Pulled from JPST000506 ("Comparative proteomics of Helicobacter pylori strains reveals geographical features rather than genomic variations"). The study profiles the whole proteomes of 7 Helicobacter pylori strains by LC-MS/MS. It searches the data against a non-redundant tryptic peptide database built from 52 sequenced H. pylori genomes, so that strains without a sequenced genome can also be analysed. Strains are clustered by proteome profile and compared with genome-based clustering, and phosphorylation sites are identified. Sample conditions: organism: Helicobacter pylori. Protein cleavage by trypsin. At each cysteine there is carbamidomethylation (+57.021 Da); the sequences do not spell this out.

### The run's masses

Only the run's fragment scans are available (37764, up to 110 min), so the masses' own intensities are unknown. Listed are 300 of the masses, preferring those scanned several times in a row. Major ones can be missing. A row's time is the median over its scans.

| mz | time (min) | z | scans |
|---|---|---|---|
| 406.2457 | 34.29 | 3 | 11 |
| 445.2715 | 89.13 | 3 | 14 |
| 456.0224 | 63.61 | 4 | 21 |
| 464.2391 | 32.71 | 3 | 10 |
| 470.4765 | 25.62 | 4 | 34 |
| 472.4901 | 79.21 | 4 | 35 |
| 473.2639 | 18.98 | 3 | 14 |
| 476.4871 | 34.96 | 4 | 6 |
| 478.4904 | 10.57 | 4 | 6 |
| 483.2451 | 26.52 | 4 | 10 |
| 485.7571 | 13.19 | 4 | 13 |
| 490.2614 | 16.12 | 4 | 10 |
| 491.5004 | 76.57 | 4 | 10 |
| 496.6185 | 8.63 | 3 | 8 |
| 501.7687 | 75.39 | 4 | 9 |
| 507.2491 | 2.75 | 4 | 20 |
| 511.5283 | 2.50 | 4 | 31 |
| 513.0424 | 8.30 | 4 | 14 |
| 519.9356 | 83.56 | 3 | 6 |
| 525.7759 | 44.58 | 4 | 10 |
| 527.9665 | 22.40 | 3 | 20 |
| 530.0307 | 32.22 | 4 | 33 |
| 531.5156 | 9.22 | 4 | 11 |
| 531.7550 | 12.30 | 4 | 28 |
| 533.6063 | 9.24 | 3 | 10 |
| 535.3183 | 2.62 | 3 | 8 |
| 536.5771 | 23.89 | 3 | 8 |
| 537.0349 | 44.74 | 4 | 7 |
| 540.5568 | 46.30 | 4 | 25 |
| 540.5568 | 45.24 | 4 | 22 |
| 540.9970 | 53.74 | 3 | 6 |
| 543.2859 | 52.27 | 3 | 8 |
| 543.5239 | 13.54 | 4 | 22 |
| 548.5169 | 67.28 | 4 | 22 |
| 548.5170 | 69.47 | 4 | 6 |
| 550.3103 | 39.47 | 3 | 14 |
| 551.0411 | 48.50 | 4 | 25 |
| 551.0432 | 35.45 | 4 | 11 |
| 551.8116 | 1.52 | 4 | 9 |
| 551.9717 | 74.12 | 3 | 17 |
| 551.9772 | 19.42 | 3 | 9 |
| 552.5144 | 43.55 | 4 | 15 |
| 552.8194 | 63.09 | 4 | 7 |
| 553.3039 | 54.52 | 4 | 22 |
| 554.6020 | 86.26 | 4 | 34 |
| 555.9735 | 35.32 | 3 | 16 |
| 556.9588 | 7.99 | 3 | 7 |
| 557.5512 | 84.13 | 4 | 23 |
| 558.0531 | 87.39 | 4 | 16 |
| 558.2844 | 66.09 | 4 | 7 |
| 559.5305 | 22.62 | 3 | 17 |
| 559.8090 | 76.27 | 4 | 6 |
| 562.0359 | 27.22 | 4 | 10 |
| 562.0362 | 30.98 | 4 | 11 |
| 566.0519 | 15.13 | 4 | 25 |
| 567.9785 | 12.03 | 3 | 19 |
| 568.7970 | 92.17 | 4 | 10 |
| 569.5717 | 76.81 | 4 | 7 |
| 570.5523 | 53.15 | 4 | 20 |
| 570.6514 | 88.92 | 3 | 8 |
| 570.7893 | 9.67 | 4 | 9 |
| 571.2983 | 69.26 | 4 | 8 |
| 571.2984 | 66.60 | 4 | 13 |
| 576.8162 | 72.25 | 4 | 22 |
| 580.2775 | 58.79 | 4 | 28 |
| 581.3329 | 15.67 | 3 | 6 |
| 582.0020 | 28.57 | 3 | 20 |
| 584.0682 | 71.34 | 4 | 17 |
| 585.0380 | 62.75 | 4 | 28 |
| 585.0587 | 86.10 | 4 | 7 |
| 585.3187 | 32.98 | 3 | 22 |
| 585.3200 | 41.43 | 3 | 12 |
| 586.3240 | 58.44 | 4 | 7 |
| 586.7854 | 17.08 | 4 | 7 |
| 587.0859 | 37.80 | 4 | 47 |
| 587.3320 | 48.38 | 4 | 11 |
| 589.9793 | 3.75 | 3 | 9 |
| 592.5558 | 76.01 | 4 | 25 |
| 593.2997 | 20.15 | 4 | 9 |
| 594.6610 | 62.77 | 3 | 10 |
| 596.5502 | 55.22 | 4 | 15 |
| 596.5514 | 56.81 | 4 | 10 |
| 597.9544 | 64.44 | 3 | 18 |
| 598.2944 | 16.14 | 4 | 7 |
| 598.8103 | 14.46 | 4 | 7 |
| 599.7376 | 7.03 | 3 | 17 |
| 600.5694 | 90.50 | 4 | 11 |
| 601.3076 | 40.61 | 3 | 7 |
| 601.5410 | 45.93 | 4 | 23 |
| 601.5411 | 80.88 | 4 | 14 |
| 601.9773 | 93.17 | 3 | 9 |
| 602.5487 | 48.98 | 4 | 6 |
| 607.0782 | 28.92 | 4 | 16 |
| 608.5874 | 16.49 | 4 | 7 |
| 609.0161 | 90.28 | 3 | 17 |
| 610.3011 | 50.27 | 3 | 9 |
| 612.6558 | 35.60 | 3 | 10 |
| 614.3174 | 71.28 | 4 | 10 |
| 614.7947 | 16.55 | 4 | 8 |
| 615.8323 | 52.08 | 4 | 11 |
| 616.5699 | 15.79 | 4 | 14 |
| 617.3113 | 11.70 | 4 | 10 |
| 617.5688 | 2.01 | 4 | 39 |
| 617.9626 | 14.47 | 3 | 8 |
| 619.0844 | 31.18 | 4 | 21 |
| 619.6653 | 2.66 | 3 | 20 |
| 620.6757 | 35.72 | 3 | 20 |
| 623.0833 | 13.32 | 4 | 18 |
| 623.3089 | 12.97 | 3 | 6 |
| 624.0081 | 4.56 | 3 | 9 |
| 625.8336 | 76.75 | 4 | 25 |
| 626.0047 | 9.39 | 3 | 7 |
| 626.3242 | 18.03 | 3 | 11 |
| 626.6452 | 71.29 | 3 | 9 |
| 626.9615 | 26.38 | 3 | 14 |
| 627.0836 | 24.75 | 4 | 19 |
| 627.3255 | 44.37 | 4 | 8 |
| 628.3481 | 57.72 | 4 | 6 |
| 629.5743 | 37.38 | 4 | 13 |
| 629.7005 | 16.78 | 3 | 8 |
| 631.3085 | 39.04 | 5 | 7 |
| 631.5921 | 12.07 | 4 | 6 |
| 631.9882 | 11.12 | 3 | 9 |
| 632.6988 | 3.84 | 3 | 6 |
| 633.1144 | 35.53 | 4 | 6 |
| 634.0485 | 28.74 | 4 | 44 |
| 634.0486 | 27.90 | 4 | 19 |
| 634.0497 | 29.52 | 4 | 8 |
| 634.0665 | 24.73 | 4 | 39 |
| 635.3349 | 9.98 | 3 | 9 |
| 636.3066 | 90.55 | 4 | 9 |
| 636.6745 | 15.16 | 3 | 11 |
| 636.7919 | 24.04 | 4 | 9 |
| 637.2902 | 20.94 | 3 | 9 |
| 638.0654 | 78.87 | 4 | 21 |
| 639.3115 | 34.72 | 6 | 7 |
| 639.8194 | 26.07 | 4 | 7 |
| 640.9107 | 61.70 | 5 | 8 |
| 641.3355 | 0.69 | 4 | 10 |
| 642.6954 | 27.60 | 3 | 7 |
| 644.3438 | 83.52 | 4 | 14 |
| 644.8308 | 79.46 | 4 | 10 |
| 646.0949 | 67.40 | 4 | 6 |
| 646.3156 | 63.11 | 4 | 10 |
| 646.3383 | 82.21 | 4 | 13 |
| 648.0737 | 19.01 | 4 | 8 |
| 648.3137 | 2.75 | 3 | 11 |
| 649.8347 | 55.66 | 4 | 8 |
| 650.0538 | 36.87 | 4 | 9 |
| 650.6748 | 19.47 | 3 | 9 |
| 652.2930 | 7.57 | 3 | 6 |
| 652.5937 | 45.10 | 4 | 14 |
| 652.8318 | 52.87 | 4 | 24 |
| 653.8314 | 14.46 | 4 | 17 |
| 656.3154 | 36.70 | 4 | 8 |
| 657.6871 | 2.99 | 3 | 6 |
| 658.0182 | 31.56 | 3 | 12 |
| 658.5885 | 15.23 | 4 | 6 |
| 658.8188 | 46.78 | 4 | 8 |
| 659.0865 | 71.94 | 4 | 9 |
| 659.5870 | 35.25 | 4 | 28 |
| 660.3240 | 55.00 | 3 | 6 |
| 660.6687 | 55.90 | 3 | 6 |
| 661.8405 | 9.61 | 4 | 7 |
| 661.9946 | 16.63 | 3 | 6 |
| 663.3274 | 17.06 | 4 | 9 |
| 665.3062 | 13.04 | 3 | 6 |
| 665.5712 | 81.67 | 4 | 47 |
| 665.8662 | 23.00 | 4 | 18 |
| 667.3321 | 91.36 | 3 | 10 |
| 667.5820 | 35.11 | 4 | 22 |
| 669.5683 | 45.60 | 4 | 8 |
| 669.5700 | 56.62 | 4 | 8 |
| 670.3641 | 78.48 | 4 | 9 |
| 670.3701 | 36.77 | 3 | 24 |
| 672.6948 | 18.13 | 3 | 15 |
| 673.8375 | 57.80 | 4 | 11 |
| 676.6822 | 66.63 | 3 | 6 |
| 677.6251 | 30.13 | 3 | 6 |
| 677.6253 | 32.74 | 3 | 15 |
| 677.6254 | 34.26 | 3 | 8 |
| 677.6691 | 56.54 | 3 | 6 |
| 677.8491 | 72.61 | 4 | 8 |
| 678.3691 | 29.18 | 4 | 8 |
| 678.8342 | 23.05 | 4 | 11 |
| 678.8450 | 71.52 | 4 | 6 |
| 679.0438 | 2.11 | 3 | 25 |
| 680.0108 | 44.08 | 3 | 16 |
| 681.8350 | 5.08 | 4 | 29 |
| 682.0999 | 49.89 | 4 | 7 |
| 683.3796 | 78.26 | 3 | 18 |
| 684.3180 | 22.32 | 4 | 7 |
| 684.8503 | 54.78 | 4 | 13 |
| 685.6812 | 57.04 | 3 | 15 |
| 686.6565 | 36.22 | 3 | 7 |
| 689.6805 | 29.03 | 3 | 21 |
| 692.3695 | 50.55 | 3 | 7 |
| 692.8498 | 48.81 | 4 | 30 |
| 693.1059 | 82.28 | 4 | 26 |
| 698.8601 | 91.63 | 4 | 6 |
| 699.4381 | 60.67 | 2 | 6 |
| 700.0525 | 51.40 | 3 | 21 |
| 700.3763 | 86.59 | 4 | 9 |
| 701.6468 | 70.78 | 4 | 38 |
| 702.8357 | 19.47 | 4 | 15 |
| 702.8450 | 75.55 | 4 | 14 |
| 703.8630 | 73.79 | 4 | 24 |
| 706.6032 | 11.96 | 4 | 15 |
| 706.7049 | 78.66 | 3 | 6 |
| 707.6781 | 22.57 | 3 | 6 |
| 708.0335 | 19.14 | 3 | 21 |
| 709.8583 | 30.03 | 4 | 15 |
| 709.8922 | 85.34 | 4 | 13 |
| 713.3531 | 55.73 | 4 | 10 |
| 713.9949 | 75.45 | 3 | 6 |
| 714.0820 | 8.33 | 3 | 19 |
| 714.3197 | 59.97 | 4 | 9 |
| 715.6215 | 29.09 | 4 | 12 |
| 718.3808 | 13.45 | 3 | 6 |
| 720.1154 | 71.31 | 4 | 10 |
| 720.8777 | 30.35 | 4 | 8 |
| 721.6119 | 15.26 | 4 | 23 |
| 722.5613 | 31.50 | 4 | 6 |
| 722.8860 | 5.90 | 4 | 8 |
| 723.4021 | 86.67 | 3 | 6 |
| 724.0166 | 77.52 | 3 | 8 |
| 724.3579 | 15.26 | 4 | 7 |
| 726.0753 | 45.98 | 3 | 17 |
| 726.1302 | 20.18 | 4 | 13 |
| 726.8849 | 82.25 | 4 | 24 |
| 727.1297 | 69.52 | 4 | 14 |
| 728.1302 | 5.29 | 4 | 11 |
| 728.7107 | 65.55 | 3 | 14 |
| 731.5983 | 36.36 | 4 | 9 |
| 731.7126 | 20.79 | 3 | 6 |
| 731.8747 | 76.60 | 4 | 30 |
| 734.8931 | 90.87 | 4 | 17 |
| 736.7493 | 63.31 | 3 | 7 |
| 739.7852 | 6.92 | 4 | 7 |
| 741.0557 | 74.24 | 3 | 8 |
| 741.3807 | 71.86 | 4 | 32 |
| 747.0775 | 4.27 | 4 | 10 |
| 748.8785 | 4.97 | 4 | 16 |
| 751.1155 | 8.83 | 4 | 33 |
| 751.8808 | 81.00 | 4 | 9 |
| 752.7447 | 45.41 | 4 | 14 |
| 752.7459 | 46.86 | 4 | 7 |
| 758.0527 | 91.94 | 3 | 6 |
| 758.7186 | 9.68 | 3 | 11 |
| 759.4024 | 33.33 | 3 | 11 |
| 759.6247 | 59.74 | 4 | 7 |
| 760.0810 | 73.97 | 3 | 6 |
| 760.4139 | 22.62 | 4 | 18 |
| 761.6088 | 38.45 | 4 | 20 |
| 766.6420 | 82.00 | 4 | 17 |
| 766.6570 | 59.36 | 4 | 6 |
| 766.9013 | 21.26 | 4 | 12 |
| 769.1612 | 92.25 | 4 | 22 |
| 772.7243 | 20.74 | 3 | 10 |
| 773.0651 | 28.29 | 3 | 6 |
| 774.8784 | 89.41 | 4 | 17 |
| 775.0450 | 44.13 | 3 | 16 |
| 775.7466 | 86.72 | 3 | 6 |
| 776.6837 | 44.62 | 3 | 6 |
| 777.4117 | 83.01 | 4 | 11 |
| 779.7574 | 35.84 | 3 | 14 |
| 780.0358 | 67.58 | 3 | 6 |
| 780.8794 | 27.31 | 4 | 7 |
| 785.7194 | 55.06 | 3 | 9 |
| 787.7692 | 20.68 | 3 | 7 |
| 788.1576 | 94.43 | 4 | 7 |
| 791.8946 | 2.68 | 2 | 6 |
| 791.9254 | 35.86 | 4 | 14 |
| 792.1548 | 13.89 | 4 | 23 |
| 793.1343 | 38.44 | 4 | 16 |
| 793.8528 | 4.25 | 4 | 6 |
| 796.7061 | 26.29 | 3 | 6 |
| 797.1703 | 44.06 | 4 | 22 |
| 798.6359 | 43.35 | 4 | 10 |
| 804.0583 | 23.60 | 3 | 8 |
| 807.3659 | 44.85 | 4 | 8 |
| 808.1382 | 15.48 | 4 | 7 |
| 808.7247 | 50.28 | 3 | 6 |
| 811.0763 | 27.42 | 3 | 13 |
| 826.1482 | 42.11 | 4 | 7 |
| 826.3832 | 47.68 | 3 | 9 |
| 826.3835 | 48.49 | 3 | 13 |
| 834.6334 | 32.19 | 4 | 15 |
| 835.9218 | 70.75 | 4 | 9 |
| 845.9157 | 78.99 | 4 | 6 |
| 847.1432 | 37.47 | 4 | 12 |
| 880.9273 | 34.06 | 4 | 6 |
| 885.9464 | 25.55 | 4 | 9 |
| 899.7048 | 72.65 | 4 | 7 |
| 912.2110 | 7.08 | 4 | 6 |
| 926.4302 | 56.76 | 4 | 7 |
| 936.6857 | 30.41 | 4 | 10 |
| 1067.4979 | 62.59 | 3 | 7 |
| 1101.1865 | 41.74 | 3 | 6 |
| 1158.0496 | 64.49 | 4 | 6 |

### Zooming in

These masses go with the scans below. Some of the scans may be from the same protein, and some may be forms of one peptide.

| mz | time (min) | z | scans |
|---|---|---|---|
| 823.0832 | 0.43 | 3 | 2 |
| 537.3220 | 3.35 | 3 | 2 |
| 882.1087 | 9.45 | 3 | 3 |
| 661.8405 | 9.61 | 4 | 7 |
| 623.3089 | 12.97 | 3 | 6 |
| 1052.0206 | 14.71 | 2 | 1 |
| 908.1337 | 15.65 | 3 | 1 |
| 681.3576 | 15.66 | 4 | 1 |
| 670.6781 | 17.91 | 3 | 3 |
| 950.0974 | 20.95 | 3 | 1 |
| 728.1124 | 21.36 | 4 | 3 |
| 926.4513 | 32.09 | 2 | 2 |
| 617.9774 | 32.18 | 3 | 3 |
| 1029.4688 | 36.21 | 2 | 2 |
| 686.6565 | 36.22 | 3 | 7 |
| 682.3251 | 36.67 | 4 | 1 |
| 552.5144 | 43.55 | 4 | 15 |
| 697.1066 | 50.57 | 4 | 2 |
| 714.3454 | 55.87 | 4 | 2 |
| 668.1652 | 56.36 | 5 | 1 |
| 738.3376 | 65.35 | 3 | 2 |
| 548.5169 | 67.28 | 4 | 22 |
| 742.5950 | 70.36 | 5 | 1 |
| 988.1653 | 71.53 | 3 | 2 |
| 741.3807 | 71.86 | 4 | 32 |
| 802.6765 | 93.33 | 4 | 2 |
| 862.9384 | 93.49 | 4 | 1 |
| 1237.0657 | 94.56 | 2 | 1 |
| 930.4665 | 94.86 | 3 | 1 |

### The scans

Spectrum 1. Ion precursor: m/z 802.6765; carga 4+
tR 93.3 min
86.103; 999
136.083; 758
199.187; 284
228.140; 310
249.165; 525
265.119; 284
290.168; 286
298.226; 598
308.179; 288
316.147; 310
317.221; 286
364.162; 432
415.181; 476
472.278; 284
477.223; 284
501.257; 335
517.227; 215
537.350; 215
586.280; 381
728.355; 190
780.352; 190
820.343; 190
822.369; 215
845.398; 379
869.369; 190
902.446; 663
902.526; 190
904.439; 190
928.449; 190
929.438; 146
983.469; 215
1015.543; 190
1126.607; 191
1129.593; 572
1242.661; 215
Candidate sequences:
#1 IALITGVTGQDGSYLAEYLLNLGYEVHGLK (60%)
Fragment annotation:
| m/z | ion |
|---|---|
| 317.22 | y3+ +GLK |
| 1015.54 | y9+ |
| 1129.59 | y10+ +N |
| 1242.66 | y11+ +L |
| 1126.61 | b12+ |

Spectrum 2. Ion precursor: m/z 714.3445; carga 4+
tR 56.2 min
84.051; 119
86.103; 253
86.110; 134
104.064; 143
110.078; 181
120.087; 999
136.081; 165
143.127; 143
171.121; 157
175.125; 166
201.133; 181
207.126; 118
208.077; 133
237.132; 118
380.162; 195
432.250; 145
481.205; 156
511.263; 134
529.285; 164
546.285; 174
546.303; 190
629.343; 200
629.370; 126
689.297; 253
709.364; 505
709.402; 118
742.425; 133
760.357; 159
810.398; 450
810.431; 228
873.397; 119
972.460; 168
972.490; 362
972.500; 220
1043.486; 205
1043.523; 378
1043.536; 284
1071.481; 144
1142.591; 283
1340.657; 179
Candidate sequences:
#1 VAIAHHLDDAVESFFMNFTYNGSLR (90%)
Fragment annotation:
| m/z | ion |
|---|---|
| 432.25 | y4+ |
| 546.30 | y5+ +N |
| 709.36 | y6+ +Y |
| 810.40 | y7+ +T |
| 629.34 | b6+ |
| 742.43 | b7+ +L |
| 972.49 | b9+ +DD |
| 1043.52 | b10+ +A |
| 1142.59 | b11+ +V |
| 1340.66 | b13-H2O+ |
| 481.21 | int. HLDD |

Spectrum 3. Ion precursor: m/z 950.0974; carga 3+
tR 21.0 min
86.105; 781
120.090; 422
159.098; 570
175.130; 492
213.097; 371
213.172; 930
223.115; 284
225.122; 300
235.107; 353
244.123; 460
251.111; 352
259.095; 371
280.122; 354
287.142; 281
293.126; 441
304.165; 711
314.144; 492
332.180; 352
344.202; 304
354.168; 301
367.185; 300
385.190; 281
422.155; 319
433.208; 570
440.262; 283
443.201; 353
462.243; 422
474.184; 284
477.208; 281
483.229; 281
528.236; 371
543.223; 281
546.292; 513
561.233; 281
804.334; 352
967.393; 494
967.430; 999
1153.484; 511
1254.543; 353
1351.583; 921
Candidate sequences:
#1 LVMLESYTPDFNSPTWYEELEER (90%)
Fragment annotation:
| m/z | ion |
|---|---|
| 304.17 | y2+ +ER |
| 433.21 | y3+ +E |
| 546.29 | y4+ +L |
| 967.43 | y7+ +YEE |
| 344.20 | b3+ +LVM |
| 287.14 | y2-NH3+ |

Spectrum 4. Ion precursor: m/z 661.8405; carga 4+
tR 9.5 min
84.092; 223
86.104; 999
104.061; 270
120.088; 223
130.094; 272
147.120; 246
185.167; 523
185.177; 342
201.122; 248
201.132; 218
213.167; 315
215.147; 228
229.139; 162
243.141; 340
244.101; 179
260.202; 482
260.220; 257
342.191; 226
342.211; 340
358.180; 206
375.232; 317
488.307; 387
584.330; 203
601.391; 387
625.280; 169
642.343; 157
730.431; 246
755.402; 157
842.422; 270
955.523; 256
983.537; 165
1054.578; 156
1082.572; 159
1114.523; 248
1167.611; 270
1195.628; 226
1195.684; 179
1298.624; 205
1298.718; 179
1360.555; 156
Candidate sequences: unknown

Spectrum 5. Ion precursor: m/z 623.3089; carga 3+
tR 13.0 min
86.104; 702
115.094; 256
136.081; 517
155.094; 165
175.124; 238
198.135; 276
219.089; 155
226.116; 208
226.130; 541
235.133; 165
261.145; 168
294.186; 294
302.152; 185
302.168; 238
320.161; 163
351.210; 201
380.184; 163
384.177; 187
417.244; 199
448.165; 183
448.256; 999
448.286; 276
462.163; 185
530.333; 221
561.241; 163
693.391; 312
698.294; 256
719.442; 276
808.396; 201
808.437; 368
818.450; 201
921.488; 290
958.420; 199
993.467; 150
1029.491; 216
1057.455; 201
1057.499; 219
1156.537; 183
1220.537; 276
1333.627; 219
Candidate sequences:
#1 M[Oxidation]ADQISDAVLDYIIER (90%)
Fragment annotation:
| m/z | ion |
|---|---|
| 417.24 | y3+ +IER |
| 530.33 | y4+ +I |
| 693.39 | y5+ +Y |
| 462.16 | b4+ |
Likely interfering peptide: NWM[Oxidation]IHPYVYLIPQVGTLPGFK (4+), giving b3+ 448.17, y4+ 448.26, b7+ 958.42, b10+ 1333.63

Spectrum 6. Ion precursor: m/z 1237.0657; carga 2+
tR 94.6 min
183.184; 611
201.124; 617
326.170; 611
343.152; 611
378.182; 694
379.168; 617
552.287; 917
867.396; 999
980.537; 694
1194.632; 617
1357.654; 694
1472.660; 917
Candidate sequences:
#1 DLNPLDFSVDYVDLEWFETR (60%)
Fragment annotation:
| m/z | ion |
|---|---|
| 552.29 | y4+ |
| 867.40 | y6+ +EW |
| 1357.65 | y10+ |
| 1472.66 | y11+ +D |
| 201.12 | a2+ |
| 326.17 | int. PLD |

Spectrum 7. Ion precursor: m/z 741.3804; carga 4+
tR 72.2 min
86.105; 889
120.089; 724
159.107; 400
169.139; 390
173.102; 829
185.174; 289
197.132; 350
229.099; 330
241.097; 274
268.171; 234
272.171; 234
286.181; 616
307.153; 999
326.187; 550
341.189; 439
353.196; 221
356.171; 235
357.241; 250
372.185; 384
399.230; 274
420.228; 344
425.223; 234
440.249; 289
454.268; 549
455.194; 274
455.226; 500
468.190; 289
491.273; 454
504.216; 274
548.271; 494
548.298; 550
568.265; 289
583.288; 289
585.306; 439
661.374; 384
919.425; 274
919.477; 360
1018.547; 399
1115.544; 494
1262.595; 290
Candidate sequences:
#1 TALVSVMWANNETGLIFPVEEIGAICK (60%)
Fragment annotation:
| m/z | ion |
|---|---|
| 420.23 | y3+ +ICK |
| 491.27 | y4+ +A |
| 661.37 | y6+ +IG |
| 286.18 | b3+ +TAL |
| 268.17 | b3-H2O+ |
| 454.27 | b5-H2O+ |

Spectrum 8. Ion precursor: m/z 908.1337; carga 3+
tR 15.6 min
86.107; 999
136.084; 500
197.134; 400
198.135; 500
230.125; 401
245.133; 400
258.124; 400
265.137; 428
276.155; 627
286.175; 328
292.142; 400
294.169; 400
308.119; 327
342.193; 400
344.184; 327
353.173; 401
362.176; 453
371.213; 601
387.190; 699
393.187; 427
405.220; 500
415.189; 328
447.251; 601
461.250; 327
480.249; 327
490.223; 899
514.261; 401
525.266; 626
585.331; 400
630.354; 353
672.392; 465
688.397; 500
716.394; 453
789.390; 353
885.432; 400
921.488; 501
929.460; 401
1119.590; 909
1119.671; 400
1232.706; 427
Candidate sequences:
#1 TALQELTQAQFCVIPTYQLLQEK (60%)
Fragment annotation:
| m/z | ion |
|---|---|
| 276.16 | y2+ +EK |
| 921.49 | y7+ |
| 461.25 | y7++ |
| 1119.59 | y9+ +PT |
| 1232.71 | y10+ +I |
| 286.18 | b3+ +TAL |
| 387.19 | y3-NH3+ |
| 371.21 | y6-NH3++ |
| 525.27 | b5-H2O+ |
| 490.22 | int. PTYQ |
| 716.39 | int. PTYQLL |

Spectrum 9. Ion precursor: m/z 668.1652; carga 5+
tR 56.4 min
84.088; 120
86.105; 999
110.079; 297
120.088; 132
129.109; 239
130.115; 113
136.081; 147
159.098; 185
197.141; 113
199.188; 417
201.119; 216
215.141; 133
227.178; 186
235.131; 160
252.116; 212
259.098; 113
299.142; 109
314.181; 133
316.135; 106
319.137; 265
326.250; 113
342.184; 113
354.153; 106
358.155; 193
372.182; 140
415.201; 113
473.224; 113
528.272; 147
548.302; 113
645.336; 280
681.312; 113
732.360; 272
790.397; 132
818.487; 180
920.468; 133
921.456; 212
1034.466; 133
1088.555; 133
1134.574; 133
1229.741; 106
Candidate sequences:
#1 LIVLNHQSLLDIIYLEAYHPSNICWIAK (60%)
Fragment annotation:
| m/z | ion |
|---|---|
| 1088.56 | y9+ |
| 227.18 | b2+ +LI |
| 818.49 | b7+ |

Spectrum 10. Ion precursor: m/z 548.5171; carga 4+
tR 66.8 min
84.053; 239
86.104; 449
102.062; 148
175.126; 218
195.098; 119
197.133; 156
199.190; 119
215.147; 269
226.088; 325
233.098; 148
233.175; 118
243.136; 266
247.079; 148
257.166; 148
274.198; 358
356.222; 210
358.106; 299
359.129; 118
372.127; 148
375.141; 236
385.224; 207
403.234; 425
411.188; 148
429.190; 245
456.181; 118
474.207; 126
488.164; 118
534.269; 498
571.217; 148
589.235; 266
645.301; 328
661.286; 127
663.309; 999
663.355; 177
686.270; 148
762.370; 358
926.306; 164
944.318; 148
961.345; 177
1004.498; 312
Candidate sequences:
#1 QDMVDDQELLELVEMEVR (90%)
Fragment annotation:
| m/z | ion |
|---|---|
| 403.23 | y3+ +EVR |
| 534.27 | y4+ +M |
| 663.31 | y5+ +E |
| 762.37 | y6+ +V |
| 1004.50 | y8+ +EL |
| 474.21 | b4+ |
| 589.24 | b5+ +D |
| 961.35 | b8+ +DQE |
| 257.17 | y2-NH3+ |
| 385.22 | y3-H2O+ |
| 645.30 | y5-H2O+ |
| 358.11 | b3-NH3+ |
| 571.22 | b5-H2O+ |
| 944.32 | b8-NH3+ |
| 488.16 | int. DDQE |

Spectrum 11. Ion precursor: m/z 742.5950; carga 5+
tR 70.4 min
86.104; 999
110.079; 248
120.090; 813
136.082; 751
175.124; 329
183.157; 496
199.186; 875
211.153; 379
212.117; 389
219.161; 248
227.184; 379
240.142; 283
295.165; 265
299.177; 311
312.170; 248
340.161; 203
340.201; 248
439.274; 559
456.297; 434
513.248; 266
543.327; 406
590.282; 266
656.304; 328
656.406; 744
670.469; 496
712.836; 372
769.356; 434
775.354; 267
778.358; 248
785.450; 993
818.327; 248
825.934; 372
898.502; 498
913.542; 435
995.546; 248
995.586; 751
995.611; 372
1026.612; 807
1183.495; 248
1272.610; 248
Candidate sequences:
#1 LLAEAFDHFVEHKLINPTFVTQYPIEISPLAR (55%)
Fragment annotation:
| m/z | ion |
|---|---|
| 456.30 | y4+ |
| 543.33 | y5+ +S |
| 656.41 | y6+ +I |
| 785.45 | y7+ +E |
| 995.59 | y9+ +PI |
| 1272.61 | b11+ |
| 825.93 | b14++ +HKL |
| 439.27 | y4-NH3+ |
| 513.25 | int. HFVE |

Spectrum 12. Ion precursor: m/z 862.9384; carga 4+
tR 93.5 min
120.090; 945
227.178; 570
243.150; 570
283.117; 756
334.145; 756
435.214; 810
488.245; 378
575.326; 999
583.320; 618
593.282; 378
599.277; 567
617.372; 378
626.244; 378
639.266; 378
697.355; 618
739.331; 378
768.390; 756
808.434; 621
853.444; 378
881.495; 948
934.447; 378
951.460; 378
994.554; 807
Candidate sequences:
#1 DAFIIHALIPYSYDTIIMDLDSPAPTPPSFK (60%)
Fragment annotation:
| m/z | ion |
|---|---|
| 575.33 | y5+ |
| 334.15 | b3+ +DAF |
| 697.36 | b6+ +IIH |
| 768.39 | b7+ +A |
| 881.50 | b8+ +L |
| 994.55 | b9+ +I |
| 626.24 | int. PYSYD |

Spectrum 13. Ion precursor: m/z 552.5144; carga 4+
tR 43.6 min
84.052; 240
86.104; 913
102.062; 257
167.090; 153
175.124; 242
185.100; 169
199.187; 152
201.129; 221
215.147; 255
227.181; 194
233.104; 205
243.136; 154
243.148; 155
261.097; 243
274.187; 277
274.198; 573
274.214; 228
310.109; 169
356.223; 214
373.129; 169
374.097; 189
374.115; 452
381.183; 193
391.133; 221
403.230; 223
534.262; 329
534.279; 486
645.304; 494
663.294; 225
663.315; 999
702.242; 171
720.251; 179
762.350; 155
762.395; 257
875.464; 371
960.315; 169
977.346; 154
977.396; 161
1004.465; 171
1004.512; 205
Against scan 10, the neutral mass is about 15.99 Da heavier. The peaks in common include that scan's y3+, y4+, y5+ and y8+. Shifted by that mass: scan 10's b8+ to 977.35.
Candidate sequences:
#1 QDM[Oxidation]VDDQELLELVEMEVR (99%)
Fragment annotation:
| m/z | ion |
|---|---|
| 274.19 | y2+ +VR |
| 403.23 | y3+ +E |
| 534.28 | y4+ +M |
| 663.32 | y5+ +E |
| 762.40 | y6+ +V |
| 875.46 | y7+ +L |
| 1004.51 | y8+ +E |
| 391.13 | b3+ +QDM[Oxidation] |
| 720.25 | b6+ +VDD |
| 977.35 | b8+ +QE |
| 645.30 | y5-H2O+ |
| 374.10 | b3-NH3+ |
| 702.24 | b6-H2O+ |
| 960.32 | b8-NH3+ |
| 243.14 | int. EL |

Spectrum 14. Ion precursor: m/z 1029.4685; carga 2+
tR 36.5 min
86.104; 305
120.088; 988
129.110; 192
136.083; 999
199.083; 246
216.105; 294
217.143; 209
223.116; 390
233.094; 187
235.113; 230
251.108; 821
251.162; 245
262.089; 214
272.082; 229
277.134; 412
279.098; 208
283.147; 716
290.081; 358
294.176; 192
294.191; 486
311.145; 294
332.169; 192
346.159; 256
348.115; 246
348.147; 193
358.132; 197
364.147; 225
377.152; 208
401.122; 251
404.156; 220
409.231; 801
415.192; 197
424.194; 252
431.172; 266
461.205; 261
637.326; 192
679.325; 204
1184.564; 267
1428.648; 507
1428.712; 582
Candidate sequences:
#1 DYSYTPFSEFALIDAYR (60%)
Fragment annotation:
| m/z | ion |
|---|---|
| 637.33 | y5+ |
| 1428.71 | y12+ |
| 279.10 | b2+ +DY |
| 348.12 | b3-H2O+ |

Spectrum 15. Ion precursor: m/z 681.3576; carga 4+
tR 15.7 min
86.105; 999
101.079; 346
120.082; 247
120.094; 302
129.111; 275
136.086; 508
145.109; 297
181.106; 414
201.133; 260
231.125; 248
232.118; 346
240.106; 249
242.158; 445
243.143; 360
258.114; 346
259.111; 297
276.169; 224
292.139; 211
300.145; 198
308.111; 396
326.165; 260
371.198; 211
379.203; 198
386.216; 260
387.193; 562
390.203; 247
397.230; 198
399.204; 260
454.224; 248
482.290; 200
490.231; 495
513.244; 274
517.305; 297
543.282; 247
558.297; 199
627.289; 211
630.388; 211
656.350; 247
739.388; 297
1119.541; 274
Candidate sequences:
#1 TALQELTQAQFCVIPTYQLLQEK (60%)
Fragment annotation:
| m/z | ion |
|---|---|
| 517.31 | y4+ |
| 630.39 | y5+ +L |
| 543.28 | b5+ |
| 656.35 | b6+ +L |
| 387.19 | y3-NH3+ |
| 739.39 | b7-H2O+ |
| 120.08 | imm. F |

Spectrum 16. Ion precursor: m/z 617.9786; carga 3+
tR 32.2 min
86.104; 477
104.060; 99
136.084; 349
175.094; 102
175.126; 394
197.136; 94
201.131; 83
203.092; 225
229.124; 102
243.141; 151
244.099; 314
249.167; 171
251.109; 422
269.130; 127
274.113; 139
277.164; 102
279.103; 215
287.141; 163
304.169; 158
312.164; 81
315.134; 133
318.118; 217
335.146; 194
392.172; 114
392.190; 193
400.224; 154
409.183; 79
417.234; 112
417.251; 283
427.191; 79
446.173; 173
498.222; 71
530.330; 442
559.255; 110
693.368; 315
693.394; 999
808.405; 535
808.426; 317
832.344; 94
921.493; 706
Compared with scan 5, the neutral mass is about 15.99 Da lighter. The peaks in common include scan 5's y3+, y4+ and y5+. Moved by the same mass: scan 5's b4+ to 446.17.
Candidate sequences:
#1 MADQISDAVLDYIIER (99%)
Fragment annotation:
| m/z | ion |
|---|---|
| 417.25 | y3+ +IER |
| 530.33 | y4+ +I |
| 693.39 | y5+ +Y |
| 808.43 | y6+ +D |
| 921.49 | y7+ +L |
| 446.17 | b4+ |
| 559.26 | b5+ +I |
| 832.34 | b8+ +SDA |
| 287.14 | y2-NH3+ |
| 400.22 | y3-NH3+ |

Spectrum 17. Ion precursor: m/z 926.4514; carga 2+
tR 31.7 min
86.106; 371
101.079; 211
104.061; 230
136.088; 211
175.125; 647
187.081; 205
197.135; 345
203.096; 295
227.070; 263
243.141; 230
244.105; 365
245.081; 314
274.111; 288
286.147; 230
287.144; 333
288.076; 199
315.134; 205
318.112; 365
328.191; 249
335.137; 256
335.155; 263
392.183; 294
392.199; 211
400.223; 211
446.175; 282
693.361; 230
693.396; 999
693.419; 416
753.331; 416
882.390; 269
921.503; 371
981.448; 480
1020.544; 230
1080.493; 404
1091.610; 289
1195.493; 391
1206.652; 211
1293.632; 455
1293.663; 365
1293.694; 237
Same neutral mass as scan 16, in a different charge state and at about the same time. Recurring here: that scan's b4+, y5+ and y7+.
Candidate sequences:
#1 MADQISDAVLDYIIER (90%)
Fragment annotation:
| m/z | ion |
|---|---|
| 693.40 | y5+ |
| 921.50 | y7+ +LD |
| 1091.61 | y9+ +AV |
| 1206.65 | y10+ +D |
| 1293.66 | y11+ +S |
| 318.11 | b3+ +MAD |
| 446.18 | b4+ +Q |
| 286.15 | y2-H2O+ |
| 400.22 | y3-NH3+ |
| 392.18 | int. LDY |

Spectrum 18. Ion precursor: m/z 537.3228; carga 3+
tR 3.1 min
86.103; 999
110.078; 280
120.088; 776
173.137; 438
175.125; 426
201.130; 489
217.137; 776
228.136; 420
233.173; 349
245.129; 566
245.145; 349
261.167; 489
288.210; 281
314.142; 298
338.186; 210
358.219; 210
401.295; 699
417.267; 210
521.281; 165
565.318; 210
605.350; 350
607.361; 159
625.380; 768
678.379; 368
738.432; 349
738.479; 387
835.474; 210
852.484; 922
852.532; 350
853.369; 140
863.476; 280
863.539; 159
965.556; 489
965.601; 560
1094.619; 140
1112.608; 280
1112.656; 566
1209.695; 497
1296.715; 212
Candidate sequences:
#1 LSLSPFLNLSHLIR (90%)
Fragment annotation:
| m/z | ion |
|---|---|
| 625.38 | y5+ |
| 965.60 | y8+ +LNL |
| 1112.66 | y9+ +F |
| 1209.70 | y10+ +P |
| 605.35 | y10++ |
| 261.17 | y4-NH3++ |
| 607.36 | y5-H2O+ |
| 835.47 | y7-NH3+ |

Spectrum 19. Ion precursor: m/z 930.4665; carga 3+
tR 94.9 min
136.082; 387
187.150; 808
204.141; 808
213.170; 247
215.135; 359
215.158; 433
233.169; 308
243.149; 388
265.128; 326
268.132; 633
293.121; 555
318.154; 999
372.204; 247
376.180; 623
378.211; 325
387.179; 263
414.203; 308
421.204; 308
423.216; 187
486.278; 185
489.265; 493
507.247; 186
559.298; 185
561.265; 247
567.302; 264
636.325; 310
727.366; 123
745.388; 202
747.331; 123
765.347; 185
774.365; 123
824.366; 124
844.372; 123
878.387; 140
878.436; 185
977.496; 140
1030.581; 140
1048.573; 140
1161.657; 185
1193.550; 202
Candidate sequences:
#1 TIYELPGYMPSTQFLAVLEFIGDGK (90%)
Fragment annotation:
| m/z | ion |
|---|---|
| 376.18 | y4+ |
| 489.27 | y5+ +I |
| 636.33 | y6+ +F |
| 1048.57 | y10+ |
| 1161.66 | y11+ +L |
| 507.25 | b4+ |

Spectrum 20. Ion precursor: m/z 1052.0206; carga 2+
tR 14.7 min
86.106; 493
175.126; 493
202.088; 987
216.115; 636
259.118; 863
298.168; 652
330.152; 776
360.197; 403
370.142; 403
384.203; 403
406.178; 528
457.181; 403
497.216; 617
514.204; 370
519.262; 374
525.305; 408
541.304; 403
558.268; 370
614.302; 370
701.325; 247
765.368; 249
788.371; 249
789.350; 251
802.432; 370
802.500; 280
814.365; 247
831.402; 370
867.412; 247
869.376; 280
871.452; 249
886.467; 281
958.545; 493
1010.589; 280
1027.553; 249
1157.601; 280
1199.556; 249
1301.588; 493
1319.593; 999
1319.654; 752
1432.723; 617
Candidate sequences:
#1 NSGAILDIGSGCGVLGLLCAR (60%)
Fragment annotation:
| m/z | ion |
|---|---|
| 519.26 | y4+ |
| 958.55 | y9+ |
| 1319.65 | y13+ |
| 1432.72 | y14+ +I |
| 765.37 | y15-H2O++ |

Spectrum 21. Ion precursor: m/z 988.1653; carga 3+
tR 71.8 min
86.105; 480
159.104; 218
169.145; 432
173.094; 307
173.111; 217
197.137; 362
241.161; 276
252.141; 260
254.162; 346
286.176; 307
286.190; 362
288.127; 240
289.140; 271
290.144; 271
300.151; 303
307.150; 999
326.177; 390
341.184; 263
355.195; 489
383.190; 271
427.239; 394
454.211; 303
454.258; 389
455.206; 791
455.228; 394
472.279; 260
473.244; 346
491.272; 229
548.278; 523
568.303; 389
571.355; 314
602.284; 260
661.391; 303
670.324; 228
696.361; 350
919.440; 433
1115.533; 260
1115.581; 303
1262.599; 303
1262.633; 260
Candidate sequences:
#1 TALVSVMWANNETGLIFPVEEIGAICK (90%)
Fragment annotation:
| m/z | ion |
|---|---|
| 491.27 | y4+ |
| 548.28 | y5+ +G |
| 919.44 | y8+ +EEI |
| 1115.58 | y10+ +PV |
| 1262.63 | y11+ +F |
| 173.09 | b2+ +TA |
| 286.18 | b3+ +L |
| 472.28 | b5+ +VS |
| 571.36 | b6+ +V |
| 454.26 | b5-H2O+ |
| 473.24 | int. FPVE |
| 568.30 | int. PVEEI |

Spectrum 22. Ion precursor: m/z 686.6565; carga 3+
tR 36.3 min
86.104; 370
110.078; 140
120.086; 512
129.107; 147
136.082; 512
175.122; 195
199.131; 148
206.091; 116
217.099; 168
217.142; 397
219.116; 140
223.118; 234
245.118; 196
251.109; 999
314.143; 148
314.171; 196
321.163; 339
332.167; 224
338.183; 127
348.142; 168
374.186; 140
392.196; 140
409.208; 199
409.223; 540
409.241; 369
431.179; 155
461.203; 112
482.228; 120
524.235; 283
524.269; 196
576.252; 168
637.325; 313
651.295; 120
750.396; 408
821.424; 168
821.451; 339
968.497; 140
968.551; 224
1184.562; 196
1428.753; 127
Candidate sequences:
#1 DYSYTPFSEFALIDAYR (90%)
Fragment annotation:
| m/z | ion |
|---|---|
| 175.12 | y1+ +R |
| 338.18 | y2+ +Y |
| 409.22 | y3+ +A |
| 637.33 | y5+ +ID |
| 821.45 | y7+ +AL |
| 392.20 | y3-NH3+ |

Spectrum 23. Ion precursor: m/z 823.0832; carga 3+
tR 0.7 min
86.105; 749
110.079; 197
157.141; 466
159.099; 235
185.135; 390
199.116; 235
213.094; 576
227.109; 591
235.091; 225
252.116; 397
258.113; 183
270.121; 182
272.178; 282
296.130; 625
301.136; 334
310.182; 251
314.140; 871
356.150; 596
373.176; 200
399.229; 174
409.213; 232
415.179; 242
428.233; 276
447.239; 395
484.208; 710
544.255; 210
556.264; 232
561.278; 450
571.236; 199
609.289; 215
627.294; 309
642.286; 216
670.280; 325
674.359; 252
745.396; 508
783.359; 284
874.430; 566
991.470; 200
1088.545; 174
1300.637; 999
Candidate sequences: no confident match

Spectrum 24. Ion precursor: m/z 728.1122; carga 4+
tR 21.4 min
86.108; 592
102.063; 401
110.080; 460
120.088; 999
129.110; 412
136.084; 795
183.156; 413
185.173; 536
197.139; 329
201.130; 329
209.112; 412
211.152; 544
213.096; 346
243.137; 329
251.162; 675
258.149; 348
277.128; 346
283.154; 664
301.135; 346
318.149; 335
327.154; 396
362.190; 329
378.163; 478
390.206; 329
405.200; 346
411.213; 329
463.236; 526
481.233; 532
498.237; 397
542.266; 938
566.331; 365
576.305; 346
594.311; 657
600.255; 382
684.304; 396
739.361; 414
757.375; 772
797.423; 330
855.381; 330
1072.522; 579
Candidate sequences:
#1 HLETLYPIFYTSADSVFQIAAHEEK (90%)
Fragment annotation:
| m/z | ion |
|---|---|
| 405.20 | y3+ +EEK |
| 542.27 | y4+ +H |
| 797.42 | y7+ +IAA |
| 463.24 | y8++ +Q |
| 1072.52 | y9+ +F |
| 481.23 | b4+ |
| 594.31 | b5+ +L |
| 757.38 | b6+ +Y |
| 258.15 | y2-H2O+ |
| 390.21 | y7-H2O++ |
| 576.31 | b5-H2O+ |
| 739.36 | b6-H2O+ |

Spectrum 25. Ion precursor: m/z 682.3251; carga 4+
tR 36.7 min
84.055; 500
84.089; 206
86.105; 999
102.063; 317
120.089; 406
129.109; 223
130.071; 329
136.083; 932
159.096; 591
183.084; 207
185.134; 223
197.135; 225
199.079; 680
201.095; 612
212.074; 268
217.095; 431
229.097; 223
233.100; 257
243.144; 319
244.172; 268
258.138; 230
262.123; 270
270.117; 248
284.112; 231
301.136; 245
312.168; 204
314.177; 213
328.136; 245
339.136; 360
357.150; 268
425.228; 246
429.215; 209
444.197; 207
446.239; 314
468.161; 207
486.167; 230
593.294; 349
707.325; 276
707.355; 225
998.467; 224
Candidate sequences:
#1 ESASEIALNWAEAEINYQNFNNAK (60%)
Fragment annotation:
| m/z | ion |
|---|---|
| 446.24 | y4+ |
| 593.29 | y5+ +F |
| 707.36 | y6+ +N |
| 998.47 | y8+ +YQ |
| 429.22 | y4-NH3+ |

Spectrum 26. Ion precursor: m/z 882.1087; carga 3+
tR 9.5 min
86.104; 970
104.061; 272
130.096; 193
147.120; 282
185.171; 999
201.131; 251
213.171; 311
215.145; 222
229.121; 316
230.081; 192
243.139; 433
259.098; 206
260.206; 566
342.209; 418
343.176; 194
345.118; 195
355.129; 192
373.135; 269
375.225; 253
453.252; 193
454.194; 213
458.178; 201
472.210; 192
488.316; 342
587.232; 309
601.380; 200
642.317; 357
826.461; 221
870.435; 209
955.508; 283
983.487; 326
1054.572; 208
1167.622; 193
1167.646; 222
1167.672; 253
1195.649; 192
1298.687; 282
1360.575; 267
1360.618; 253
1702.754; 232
Candidate sequences: unassigned

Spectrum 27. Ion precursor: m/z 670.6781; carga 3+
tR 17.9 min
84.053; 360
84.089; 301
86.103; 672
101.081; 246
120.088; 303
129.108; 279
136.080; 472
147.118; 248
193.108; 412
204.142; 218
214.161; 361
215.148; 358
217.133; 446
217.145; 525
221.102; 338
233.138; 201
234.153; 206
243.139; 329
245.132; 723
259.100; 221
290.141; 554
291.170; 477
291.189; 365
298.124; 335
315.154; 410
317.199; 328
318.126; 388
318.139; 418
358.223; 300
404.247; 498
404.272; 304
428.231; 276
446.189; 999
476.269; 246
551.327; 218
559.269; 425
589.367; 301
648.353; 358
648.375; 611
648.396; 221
Candidate sequences:
#1 MWQIIGYDQNIPFLSGK (90%)
Fragment annotation:
| m/z | ion |
|---|---|
| 291.17 | y3+ +SGK |
| 404.25 | y4+ +L |
| 551.33 | y5+ +F |
| 648.38 | y6+ +P |
| 318.13 | b2+ +MW |
| 446.19 | b3+ +Q |
| 559.27 | b4+ +I |
| 428.23 | int. WQI |

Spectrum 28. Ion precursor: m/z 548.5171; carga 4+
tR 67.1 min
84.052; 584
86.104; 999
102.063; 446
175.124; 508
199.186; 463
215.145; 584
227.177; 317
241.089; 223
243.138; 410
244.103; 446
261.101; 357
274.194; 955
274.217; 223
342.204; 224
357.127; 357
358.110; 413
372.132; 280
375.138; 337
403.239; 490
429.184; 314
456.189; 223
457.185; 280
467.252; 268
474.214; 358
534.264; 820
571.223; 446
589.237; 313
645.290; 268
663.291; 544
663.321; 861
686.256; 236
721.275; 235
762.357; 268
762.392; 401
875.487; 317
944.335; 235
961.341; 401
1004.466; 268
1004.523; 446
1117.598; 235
Same precursor as scan 10 and at about the same time. The peaks in common include scan 10's b5+, y3+ and y5+.
Candidate sequences:
#1 QDMVDDQELLELVEMEVR (90%)
Fragment annotation:
| m/z | ion |
|---|---|
| 274.19 | y2+ +VR |
| 403.24 | y3+ +E |
| 663.32 | y5+ +EM |
| 762.39 | y6+ +V |
| 1004.52 | y8+ +EL |
| 1117.60 | y9+ +L |
| 375.14 | b3+ +QDM |
| 589.24 | b5+ +VD |
| 357.13 | b3-H2O+ |
| 358.11 | b3-NH3+ |
| 457.19 | b4-NH3+ |
| 571.22 | b5-H2O+ |
| 686.26 | b6-H2O+ |
| 944.34 | b8-NH3+ |
| 342.20 | int. ELV |

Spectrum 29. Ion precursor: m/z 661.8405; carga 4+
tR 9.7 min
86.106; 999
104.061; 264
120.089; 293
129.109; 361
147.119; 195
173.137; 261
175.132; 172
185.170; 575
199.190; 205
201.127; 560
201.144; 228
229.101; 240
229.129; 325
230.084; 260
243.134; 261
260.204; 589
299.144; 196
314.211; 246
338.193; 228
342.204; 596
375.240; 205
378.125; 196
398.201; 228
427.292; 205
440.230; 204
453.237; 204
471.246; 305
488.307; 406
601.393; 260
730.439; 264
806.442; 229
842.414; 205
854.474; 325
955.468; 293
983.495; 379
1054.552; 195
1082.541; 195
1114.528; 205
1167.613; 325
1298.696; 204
Candidate sequences: not identified

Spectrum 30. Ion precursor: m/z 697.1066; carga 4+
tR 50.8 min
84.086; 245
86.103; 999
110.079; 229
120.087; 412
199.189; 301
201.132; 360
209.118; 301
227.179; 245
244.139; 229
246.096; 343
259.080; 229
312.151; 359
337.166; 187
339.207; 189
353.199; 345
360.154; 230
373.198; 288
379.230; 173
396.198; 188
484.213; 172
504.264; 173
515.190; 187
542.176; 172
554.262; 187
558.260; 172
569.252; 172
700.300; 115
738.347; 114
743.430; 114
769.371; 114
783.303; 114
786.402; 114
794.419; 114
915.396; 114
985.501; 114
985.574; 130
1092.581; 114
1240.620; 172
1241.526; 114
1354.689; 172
Candidate sequences: not identified

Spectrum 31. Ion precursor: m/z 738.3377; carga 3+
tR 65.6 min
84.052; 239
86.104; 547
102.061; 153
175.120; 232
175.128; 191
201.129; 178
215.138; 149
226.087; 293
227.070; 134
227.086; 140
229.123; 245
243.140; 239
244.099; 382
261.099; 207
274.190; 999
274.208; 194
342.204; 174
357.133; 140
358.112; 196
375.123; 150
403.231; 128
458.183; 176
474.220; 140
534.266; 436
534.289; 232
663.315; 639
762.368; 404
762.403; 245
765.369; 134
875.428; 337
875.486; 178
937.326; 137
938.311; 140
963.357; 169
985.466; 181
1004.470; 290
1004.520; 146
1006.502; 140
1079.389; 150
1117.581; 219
Compared with scan 10, the neutral mass is about 21.95 Da heavier. The peaks in common include that scan's y3+, y4+, y5+, y6+ and y8+.
Candidate sequences:
#1 QDMVDDQELLELVEMEVR, carrying a sodium ion in place of a proton (+21.982 Da) at an undetermined site (90%)
Fragment annotation:
| m/z | ion |
|---|---|
| 175.12 | y1+ +R |
| 274.19 | y2+ +V |
| 403.23 | y3+ +E |
| 534.27 | y4+ +M |
| 663.32 | y5+ +E |
| 762.37 | y6+ +V |
| 1004.52 | y8+ +EL |
| 1117.58 | y9+ +L |
| 985.47 | y16++ |
| 227.07 | b2-NH3+ |
| 358.11 | b3-NH3+ |
| 1079.39 | b9-NH3+ |
| 342.20 | int. ELV |

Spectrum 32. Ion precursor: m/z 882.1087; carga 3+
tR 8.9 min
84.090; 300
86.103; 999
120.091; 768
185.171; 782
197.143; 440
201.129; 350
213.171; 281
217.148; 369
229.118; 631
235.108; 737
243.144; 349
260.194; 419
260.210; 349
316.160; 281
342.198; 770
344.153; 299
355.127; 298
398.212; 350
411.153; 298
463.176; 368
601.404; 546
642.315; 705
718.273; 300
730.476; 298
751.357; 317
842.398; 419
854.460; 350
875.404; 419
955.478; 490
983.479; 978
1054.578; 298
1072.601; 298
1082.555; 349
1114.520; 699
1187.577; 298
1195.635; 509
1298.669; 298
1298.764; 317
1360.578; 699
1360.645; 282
Candidate sequences: no peptide assigned

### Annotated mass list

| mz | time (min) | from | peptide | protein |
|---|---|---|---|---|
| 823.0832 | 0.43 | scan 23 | unknown | - |
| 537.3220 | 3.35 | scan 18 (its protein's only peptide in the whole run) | LSLSPFLNLSHLIR | Exo-alpha-sialidase (A0AAE7P7L1) (rests on one peptide) |
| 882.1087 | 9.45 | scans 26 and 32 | unknown | - |
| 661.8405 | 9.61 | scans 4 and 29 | unknown | - |
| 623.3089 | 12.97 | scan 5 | M[Oxidation]ADQISDAVLDYIIER | metK |
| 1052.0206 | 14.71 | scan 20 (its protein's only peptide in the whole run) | NSGAILDIGSGCGVLGLLCAR (uncertain) | tRNA1(Val) (Adenine(37)-N6)-methyltransferase (A0AAW9KTC4), if the peptide is right (rests on one peptide) |
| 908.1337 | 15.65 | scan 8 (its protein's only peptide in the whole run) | TALQELTQAQFCVIPTYQLLQEK (uncertain) | rnc, if the peptide is right (rests on one peptide) |
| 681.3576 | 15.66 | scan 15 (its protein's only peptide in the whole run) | TALQELTQAQFCVIPTYQLLQEK (uncertain) | rnc, if the peptide is right (rests on one peptide) |
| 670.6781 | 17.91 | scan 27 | MWQIIGYDQNIPFLSGK | Tetratricopeptide repeat protein (A0A7K1NZZ4) |
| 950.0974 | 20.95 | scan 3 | LVMLESYTPDFNSPTWYEELEER | 1-acyl-sn-glycerol-3-phosphate acyltransferase (A0A0K9MWE7) |
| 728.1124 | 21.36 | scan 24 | HLETLYPIFYTSADSVFQIAAHEEK | a variant or close relative of deoB |
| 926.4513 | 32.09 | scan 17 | MADQISDAVLDYIIER | metK |
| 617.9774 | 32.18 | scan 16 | MADQISDAVLDYIIER | metK |
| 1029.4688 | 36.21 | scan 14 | DYSYTPFSEFALIDAYR (uncertain) | Tetratricopeptide repeat protein (A0A7K1NZZ4), if the peptide is right |
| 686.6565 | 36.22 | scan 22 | DYSYTPFSEFALIDAYR | Tetratricopeptide repeat protein (A0A7K1NZZ4) |
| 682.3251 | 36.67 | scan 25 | ESASEIALNWAEAEINYQNFNNAK (uncertain) | Tetratricopeptide repeat protein (A0A7K1NZZ4), if the peptide is right |
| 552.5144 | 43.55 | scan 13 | QDM[Oxidation]VDDQELLELVEMEVR | tuf |
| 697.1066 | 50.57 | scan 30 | unknown | - |
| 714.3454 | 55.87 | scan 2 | VAIAHHLDDAVESFFMNFTYNGSLR | tRNA 2-thiocytidine(32) synthetase TtcA (A0A0B2EHT0) |
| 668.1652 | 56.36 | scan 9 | LIVLNHQSLLDIIYLEAYHPSNICWIAK (uncertain) | 1-acyl-sn-glycerol-3-phosphate acyltransferase (A0A0K9MWE7), if the peptide is right |
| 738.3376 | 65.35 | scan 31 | QDMVDDQELLELVEMEVR with a sodium ion in place of a proton (+21.982 Da); the site is not settled | tuf |
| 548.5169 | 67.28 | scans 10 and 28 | QDMVDDQELLELVEMEVR | tuf |
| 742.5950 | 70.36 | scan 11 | LLAEAFDHFVEHKLINPTFVTQYPIEISPLAR (uncertain) | a variant or close relative of lysS, if the peptide is right |
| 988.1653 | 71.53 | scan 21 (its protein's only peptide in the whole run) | TALVSVMWANNETGLIFPVEEIGAICK | a variant or close relative of iscS (rests on one peptide) |
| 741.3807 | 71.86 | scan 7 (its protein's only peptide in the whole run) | TALVSVMWANNETGLIFPVEEIGAICK (uncertain) | a variant or close relative of iscS, if the peptide is right (rests on one peptide) |
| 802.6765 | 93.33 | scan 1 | IALITGVTGQDGSYLAEYLLNLGYEVHGLK (uncertain) | gmd, if the peptide is right |
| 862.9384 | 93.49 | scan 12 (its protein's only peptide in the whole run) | DAFIIHALIPYSYDTIIMDLDSPAPTPPSFK (uncertain) | ABC transporter permease (A0AAE7PA84), if the peptide is right (rests on one peptide) |
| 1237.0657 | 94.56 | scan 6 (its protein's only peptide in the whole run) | DLNPLDFSVDYVDLEWFETR (uncertain) | ureE, if the peptide is right (rests on one peptide) |
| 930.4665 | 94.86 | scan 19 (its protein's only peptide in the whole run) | TIYELPGYMPSTQFLAVLEFIGDGK | Thioredoxin fold domain-containing protein (A0ABD7CDU5) (rests on one peptide) |

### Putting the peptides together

- Scans 22 and 27: 2 peptides of Tetratricopeptide repeat protein (F7218_03780, A0A7K1NZZ4). These scans cover residues 142-158 and 707-723 of its 803 residues. Scans 14 and 25 may belong here too.